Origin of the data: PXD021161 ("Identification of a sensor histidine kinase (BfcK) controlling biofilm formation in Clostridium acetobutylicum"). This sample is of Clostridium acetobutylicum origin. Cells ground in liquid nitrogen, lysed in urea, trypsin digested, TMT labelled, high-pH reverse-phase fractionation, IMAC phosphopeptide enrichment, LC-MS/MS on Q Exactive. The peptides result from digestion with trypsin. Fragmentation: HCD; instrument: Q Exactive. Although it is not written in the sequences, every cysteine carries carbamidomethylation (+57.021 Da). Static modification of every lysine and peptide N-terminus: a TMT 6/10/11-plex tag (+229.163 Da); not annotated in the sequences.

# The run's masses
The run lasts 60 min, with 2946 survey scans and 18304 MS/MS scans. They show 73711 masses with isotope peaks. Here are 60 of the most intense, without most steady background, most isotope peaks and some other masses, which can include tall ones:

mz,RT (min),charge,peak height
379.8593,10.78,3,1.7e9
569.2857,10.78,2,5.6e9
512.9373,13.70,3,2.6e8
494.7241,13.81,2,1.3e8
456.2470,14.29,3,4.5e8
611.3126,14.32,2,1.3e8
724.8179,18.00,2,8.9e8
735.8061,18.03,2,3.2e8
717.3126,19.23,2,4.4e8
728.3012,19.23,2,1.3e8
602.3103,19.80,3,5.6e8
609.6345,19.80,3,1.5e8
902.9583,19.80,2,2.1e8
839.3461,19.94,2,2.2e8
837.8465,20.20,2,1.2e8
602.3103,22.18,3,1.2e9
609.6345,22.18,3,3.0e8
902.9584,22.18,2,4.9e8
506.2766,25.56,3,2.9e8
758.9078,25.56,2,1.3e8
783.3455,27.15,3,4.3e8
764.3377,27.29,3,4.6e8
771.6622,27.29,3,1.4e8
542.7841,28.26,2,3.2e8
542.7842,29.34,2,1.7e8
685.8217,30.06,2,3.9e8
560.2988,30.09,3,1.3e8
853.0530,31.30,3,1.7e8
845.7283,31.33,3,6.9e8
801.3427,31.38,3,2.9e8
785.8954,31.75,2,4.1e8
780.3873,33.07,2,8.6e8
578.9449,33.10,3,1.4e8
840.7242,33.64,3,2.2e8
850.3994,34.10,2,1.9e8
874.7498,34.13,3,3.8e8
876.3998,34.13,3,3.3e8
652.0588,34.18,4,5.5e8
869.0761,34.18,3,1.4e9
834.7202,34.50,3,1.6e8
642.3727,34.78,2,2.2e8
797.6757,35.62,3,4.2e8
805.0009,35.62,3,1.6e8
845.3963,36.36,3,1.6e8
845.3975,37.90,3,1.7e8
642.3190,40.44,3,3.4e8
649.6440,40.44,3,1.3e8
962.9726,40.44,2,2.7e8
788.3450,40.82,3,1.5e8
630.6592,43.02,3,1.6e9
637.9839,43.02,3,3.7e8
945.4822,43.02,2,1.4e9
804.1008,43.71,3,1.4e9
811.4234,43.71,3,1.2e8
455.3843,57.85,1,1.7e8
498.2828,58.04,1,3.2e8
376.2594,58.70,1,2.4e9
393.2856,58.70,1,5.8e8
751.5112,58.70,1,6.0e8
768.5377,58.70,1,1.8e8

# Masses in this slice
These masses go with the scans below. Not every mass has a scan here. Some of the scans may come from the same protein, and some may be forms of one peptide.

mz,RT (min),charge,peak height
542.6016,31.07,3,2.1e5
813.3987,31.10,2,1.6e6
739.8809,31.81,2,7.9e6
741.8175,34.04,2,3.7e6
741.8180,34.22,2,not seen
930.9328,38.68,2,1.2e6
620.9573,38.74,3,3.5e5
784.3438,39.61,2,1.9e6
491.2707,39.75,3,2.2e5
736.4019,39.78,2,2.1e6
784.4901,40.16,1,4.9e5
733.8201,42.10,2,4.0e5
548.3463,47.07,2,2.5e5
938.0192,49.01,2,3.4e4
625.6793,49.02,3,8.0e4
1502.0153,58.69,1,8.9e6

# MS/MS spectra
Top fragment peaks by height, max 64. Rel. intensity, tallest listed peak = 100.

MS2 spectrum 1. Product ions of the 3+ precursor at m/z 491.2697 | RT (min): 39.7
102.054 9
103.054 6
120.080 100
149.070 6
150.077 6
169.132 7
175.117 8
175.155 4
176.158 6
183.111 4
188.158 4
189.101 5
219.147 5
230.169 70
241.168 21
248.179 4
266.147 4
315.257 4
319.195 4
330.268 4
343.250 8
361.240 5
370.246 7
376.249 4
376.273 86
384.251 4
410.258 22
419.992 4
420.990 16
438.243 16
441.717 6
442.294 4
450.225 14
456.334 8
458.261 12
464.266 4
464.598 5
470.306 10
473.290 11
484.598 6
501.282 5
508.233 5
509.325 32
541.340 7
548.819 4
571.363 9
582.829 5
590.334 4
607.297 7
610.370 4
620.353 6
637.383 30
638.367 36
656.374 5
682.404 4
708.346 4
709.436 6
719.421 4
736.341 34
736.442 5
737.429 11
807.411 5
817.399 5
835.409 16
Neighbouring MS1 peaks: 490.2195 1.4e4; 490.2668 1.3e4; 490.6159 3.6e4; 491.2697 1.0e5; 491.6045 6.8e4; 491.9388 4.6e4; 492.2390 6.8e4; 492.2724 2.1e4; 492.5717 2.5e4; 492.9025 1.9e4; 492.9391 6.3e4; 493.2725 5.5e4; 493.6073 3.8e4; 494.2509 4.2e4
Fragment matches:
120.080 imm F
376.273 y1
230.169 whole tag
638.367 b4-H3PO4
736.341 b4
509.325 b3-H3PO4
637.383 y3
410.258 b2-H3PO4
835.409 b5
473.290 y2-NH3
737.429 b5-H3PO4
102.054 imm E
607.297 b3
620.353 y3-NH3
807.411 a5
817.399 b5-H2O
508.233 b2
736.442 y4
708.346 a4
319.195 y3++
719.421 y4-NH3
Best candidate: PT(ph)VEVFNK [95%]

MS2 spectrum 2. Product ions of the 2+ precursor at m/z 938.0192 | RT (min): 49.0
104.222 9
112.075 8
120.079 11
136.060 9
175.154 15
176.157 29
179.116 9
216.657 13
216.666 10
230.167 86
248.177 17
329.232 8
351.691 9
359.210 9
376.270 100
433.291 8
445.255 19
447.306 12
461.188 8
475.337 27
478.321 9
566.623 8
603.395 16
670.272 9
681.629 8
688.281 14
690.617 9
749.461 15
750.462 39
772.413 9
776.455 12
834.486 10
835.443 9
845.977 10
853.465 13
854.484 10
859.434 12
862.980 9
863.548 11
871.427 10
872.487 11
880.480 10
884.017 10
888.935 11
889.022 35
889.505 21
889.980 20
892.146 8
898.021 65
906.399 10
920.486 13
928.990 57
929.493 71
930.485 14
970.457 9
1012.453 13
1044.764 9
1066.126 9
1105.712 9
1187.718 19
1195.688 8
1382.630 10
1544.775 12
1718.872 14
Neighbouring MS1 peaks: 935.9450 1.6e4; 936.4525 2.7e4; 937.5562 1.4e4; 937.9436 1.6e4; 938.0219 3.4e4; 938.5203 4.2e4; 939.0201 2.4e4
Fragment matches:
376.270 y1
230.167 whole tag
929.493 precursor-NH3++
928.990 precursor-H2O++
750.462 y4
475.337 y2
1187.718 y8
445.255 b2
603.395 y3
688.281 b3
1012.453 b6
1544.775 y10
120.079 imm F
863.548 y5
670.272 b3-H2O
Best candidate: TNY(ph)PNLIFQVK [90%]

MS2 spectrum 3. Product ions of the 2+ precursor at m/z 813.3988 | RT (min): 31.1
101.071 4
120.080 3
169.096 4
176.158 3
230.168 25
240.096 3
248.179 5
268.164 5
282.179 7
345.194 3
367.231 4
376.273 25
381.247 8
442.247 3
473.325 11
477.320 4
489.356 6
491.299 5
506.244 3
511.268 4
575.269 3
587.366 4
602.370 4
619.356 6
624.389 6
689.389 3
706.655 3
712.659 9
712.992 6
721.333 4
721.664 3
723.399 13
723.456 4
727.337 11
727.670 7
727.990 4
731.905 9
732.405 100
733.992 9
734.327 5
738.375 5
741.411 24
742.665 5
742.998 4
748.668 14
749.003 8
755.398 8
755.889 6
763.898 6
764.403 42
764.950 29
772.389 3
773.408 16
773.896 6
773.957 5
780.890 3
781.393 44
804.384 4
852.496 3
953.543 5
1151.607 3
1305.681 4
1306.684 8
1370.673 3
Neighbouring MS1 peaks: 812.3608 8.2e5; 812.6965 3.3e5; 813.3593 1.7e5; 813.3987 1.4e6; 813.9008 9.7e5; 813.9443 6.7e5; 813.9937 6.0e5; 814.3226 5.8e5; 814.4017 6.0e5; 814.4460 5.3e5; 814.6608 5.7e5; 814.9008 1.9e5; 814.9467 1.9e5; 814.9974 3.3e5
Fragment matches:
781.393 precursor-CH4SO++
764.403 precursor-H3PO4++
230.168 whole tag
376.273 y1
624.389 y3
953.543 y6
477.320 y2
723.456 y4
804.384 precursor-H2O++
442.247 b2-CH4SO
575.269 b3-H3PO4
852.496 y5
1151.607 y8-H3PO4
120.080 imm F
506.244 b2
Best candidate: M(ox)ES(ph)TEVFTK [98%]

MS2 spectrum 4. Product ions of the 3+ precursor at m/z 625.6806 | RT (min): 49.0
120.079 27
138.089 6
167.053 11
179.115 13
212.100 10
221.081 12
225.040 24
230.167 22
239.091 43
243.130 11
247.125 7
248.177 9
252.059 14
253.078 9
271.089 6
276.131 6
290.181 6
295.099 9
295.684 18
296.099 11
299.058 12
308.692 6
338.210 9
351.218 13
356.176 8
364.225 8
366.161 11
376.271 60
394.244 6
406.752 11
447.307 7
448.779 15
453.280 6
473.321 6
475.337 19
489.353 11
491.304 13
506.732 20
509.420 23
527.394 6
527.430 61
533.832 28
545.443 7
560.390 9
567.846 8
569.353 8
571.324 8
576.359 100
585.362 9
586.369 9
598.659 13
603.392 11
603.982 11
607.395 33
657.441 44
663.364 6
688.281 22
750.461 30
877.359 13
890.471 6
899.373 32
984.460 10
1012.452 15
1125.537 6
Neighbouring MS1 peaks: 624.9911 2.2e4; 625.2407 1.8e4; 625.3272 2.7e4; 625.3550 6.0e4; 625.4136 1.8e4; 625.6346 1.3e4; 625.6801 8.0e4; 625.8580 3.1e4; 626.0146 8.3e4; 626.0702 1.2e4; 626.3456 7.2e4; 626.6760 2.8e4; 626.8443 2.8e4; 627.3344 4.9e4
Same neutral mass as scan 2, at another charge and at about the same time. The peaks in common include scan 2's b3, b6, y1, y2, y3 and y4.
Fragment matches:
376.271 y1
899.373 b5
750.461 y4
120.079 imm F
688.281 b3
230.167 whole tag
475.337 y2
1012.452 b6
603.392 y3
984.460 a6
586.369 y3-NH3
1125.537 b7
Best candidate: TNY(ph)PNLIFQVK [99%]

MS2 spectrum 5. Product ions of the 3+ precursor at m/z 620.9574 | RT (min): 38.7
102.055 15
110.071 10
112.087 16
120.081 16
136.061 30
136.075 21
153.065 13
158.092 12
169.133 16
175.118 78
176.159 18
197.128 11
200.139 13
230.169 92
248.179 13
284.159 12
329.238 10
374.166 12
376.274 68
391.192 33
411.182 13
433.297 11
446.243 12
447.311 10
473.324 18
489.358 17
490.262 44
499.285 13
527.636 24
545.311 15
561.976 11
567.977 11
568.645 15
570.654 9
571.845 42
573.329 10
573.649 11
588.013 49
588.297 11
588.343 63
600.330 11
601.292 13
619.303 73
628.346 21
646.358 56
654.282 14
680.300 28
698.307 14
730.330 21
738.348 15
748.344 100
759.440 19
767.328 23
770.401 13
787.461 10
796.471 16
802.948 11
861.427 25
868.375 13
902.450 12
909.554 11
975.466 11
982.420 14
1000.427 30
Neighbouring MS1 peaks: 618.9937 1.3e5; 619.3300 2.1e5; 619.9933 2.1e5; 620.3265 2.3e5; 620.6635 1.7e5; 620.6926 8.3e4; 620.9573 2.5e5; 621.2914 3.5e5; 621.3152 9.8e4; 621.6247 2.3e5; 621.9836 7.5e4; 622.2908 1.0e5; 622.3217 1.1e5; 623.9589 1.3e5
Fragment matches:
748.344 y6
230.169 whole tag
175.118 y1
619.303 y5
490.262 y4
391.192 y3
1000.427 b6
680.300 b3-H2O
861.427 y7
767.328 b4-H2O
730.330 y6-H2O
112.087 imm R-NH3
102.055 imm E
982.420 b6-H2O
698.307 b3
601.292 y5-H2O
411.182 b1
868.375 b5-H2O
499.285 b2-H3PO4
158.092 y1-NH3
902.450 b6-H3PO4
374.166 y3-NH3
588.297 precursor-H3PO4+++
600.330 b3-H3PO4
975.466 y8
Best candidate: T(ph)WTSTNIEEVTDR [98%]

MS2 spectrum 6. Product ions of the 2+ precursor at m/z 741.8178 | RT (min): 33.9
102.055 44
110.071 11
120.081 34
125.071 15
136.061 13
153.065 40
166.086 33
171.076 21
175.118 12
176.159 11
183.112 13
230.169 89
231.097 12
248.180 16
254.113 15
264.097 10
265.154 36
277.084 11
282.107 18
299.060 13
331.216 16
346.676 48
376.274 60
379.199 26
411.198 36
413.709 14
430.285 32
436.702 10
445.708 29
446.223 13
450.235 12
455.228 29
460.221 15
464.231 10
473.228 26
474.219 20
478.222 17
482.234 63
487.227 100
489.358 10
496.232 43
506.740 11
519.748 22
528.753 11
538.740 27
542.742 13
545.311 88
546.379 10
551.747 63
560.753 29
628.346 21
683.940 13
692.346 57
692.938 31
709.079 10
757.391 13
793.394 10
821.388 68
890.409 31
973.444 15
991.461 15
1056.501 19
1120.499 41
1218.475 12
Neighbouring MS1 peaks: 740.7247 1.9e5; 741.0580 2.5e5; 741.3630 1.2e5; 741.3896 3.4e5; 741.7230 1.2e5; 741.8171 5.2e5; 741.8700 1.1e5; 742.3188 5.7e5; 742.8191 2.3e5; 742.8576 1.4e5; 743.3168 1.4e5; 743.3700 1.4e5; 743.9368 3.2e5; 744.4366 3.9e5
Fragment matches:
230.169 whole tag
545.311 b3
821.388 b5
692.346 b4
102.055 imm E
1120.499 b8-H3PO4
265.154 y2
120.081 imm F
166.086 y1
430.285 b2
890.409 b6-H3PO4
628.346 b4-CH4SO
331.216 b1
991.461 b7-H3PO4
757.391 b5-CH4SO
1218.475 b8
793.394 a5
Best candidate: TVDM(ox)ES(ph)TEVF [90%]; or TVDM(ox)EST(ph)EVF [5%]

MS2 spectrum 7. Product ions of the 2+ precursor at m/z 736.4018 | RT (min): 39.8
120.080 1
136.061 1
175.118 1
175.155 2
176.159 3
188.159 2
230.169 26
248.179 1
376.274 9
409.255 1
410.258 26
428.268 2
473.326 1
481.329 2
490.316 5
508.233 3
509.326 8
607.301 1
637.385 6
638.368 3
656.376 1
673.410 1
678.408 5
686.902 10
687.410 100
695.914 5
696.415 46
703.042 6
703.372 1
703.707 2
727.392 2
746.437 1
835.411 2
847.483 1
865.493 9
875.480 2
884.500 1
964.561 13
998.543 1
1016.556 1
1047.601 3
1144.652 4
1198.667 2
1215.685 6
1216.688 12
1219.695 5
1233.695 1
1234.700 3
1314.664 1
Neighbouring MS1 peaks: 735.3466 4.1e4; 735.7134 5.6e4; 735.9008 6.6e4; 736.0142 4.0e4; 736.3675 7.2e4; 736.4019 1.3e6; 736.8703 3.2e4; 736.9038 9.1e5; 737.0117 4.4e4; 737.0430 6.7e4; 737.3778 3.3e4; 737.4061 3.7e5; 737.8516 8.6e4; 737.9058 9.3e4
The same neutral mass as scan 1, in a different charge state and at about the same time. The peaks in common include that scan's b2, b3, b5, y1 and y3.
Fragment matches:
687.410 precursor-H3PO4++
230.169 whole tag
410.258 b2-H3PO4
964.561 y6
865.493 y5
376.274 y1
509.326 b3-H3PO4
637.385 y3
490.316 y2
638.368 b4-H3PO4
1047.601 y7-H3PO4
508.233 b2
727.392 precursor-H2O++
835.411 b5
607.301 b3
884.500 b6-H3PO4
120.080 imm F
847.483 y5-H2O
998.543 b7-H3PO4
Best candidate: PT(ph)VEVFNK [99%]

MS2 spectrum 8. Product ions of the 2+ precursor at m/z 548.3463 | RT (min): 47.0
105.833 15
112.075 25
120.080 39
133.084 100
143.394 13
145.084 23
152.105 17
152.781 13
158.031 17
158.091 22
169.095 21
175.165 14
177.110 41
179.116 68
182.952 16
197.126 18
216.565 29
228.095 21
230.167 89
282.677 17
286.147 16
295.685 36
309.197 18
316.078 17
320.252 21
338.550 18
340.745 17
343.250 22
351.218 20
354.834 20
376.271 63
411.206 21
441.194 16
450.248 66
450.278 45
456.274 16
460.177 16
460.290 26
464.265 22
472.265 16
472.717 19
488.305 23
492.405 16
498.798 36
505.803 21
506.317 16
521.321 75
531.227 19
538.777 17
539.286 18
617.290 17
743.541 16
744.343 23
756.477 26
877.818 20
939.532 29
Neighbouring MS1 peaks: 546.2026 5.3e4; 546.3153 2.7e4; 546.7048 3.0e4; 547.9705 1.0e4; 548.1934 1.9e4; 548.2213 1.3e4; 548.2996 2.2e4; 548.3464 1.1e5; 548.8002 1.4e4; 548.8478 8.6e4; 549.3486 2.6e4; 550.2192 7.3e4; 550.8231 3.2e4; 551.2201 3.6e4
Fragment matches: -
Best candidate: unknown

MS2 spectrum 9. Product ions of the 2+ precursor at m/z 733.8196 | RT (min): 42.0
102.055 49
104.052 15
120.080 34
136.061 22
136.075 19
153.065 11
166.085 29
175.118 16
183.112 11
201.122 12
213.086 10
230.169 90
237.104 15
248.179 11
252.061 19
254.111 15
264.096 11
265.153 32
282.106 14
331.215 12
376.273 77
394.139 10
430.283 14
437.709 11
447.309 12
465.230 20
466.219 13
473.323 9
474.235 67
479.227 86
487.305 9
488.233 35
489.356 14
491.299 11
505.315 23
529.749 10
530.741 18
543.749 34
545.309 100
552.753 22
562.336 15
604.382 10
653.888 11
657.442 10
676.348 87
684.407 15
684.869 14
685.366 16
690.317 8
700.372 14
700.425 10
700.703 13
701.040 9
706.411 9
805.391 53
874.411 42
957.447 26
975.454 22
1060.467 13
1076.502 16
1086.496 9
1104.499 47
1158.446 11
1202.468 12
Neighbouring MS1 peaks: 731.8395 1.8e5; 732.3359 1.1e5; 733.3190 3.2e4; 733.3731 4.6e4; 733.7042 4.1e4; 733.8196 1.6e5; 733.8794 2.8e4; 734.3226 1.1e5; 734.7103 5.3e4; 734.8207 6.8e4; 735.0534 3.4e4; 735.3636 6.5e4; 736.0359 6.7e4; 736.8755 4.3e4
Against scan 6, this peptide measures about 16.00 Da lighter. The peaks in common include scan 6's b1, b2, b3, y1 and y2. Shifted by that mass: that scan's b4 to 676.348, b5 to 805.391, b8 to 1202.468.
Fragment matches:
545.309 b3
230.169 whole tag
676.348 b4
805.391 b5
102.055 imm E
1104.499 b8-H3PO4
874.411 b6-H3PO4
120.080 imm F
265.153 y2
166.085 y1
975.454 b7-H3PO4
104.052 imm M
430.283 b2
1202.468 b8
331.215 b1
Best candidate: TVDMES(ph)TEVF [95%]; or TVDMEST(ph)EVF [5%]

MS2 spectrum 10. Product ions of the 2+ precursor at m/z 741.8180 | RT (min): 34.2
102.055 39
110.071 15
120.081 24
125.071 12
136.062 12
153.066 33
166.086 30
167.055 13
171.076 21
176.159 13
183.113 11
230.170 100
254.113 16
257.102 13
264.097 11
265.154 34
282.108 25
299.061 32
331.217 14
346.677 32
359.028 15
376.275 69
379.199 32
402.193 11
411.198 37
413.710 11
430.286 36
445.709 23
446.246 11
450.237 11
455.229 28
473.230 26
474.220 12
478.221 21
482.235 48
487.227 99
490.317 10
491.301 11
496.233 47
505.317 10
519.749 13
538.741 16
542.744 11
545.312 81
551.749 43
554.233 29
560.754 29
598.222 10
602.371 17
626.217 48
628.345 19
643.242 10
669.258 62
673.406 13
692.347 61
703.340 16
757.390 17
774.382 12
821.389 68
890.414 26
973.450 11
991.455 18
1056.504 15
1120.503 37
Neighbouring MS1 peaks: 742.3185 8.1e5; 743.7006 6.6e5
The same precursor as scan 6 and at about the same time. Shared peaks include scan 6's b1, b2, b3, b4, b5, y1 and y2.
Fragment matches:
230.170 whole tag
545.312 b3
821.389 b5
692.347 b4
102.055 imm E
1120.503 b8-H3PO4
430.286 b2
265.154 y2
166.086 y1
890.414 b6-H3PO4
120.081 imm F
628.345 b4-CH4SO
991.455 b7-H3PO4
757.390 b5-CH4SO
331.217 b1
Best candidate: TVDM(ox)ES(ph)TEVF [85%]; or TVDM(ox)EST(ph)EVF [10%]

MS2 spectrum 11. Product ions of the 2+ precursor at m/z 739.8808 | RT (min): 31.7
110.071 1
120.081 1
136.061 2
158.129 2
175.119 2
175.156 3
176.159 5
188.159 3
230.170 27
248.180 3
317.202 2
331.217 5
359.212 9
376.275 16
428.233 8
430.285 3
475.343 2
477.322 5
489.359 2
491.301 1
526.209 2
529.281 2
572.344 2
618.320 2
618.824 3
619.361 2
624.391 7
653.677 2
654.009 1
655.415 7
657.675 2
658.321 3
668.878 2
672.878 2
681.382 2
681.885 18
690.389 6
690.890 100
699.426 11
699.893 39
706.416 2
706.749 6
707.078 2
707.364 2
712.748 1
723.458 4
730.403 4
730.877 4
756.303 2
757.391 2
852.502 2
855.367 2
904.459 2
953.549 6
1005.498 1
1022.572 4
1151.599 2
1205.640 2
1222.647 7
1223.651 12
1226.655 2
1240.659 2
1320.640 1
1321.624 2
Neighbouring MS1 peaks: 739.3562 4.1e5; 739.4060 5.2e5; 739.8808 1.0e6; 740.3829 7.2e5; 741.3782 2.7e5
Against scan 3, this peptide measures about 147.04 Da lighter. Shared peaks include scan 3's y1, y2, y3, y4, y5 and y6. Shifted by that mass: that scan's b2 to 359.212 (b1 here).
Fragment matches:
690.890 precursor-H3PO4++
230.170 whole tag
376.275 y1
359.212 b1
428.233 b2-H3PO4
624.391 y3
953.549 y6
477.322 y2
331.217 a1
730.877 precursor-H2O++
1022.572 y7-H3PO4
723.458 y4
658.321 b4-H3PO4
852.502 y5
757.391 b5-H3PO4
855.367 b5
529.281 b3-H3PO4
526.209 b2
756.303 b4
904.459 b6-H3PO4
1005.498 b7-H3PO4
120.081 imm F
Best candidate: ES(ph)TEVFTK [99%]

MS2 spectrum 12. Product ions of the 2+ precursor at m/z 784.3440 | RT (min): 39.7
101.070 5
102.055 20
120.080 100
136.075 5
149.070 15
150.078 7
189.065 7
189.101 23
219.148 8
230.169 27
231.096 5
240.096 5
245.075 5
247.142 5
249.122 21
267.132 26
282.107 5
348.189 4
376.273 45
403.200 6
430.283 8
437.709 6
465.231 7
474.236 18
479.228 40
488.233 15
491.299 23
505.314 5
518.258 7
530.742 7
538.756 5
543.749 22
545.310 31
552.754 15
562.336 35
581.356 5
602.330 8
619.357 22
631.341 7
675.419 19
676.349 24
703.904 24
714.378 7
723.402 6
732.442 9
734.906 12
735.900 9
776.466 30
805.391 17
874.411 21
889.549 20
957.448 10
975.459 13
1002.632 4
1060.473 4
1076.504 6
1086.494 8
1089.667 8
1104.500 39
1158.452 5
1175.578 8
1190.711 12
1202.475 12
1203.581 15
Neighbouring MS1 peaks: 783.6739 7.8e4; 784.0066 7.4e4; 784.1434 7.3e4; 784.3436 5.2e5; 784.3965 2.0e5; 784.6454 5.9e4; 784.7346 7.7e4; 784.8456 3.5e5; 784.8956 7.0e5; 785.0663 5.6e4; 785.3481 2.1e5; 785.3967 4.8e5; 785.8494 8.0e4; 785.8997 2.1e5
Against scan 9, this peptide measures about 101.05 Da heavier. Shared peaks include scan 9's b2, b3, b4, b5 and b8. Shifted by that mass: scan 9's y1 to 267.132 (y2 here).
Fragment matches:
120.080 imm F
1104.500 b8-H3PO4
545.310 b3
230.169 whole tag
267.132 y2
676.349 b4
249.122 y2-H2O
874.411 b6-H3PO4
102.055 y1-H2O
805.391 b5
975.459 b7-H3PO4
1202.475 b8
430.283 b2
348.189 y3-H2O
Best candidate: TVDMES(ph)TEVFT [95%]

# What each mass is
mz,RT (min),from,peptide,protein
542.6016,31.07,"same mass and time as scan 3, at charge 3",M(ox)ES(ph)TEVFTK,"CSN1S2 of Bos taurus, a contaminant"
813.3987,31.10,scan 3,M(ox)ES(ph)TEVFTK,"CSN1S2 of Bos taurus, a contaminant"
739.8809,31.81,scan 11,ES(ph)TEVFTK,"CSN1S2 of Bos taurus, a contaminant"
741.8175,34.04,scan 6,TVDM(ox)ES(ph)TEVF (site uncertain),"CSN1S2 of Bos taurus, a contaminant"
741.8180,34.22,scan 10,TVDM(ox)ES(ph)TEVF (site uncertain),"CSN1S2 of Bos taurus, a contaminant"
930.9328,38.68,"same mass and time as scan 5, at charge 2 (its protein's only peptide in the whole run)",T(ph)WTSTNIEEVTDR,Predicted membrane protein (Q97HU7) (rests on one peptide)
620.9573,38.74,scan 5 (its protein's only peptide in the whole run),T(ph)WTSTNIEEVTDR,Predicted membrane protein (Q97HU7) (rests on one peptide)
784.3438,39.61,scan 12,TVDMES(ph)TEVFT,"CSN1S2 of Bos taurus, a contaminant"
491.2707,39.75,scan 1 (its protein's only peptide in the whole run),PT(ph)VEVFNK,rplD (rests on one peptide)
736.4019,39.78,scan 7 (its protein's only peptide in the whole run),PT(ph)VEVFNK,rplD (rests on one peptide)
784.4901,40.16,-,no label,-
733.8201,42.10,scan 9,TVDMES(ph)TEVF (site uncertain),"CSN1S2 of Bos taurus, a contaminant"
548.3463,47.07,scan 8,no label,-
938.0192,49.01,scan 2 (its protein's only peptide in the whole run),TNY(ph)PNLIFQVK,SAM-dependent methyltransferase (Q97TL7) (rests on one peptide)
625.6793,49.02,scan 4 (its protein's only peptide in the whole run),TNY(ph)PNLIFQVK,SAM-dependent methyltransferase (Q97TL7) (rests on one peptide)
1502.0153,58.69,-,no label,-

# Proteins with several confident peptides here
- Scans 3, 6, 9, 10, 11 and 12: 4 peptides of Alpha-S2-casein (CSN1S2, P02663, Bos taurus), a common contaminant. These scans cover residues 153-164 of its 222 residues.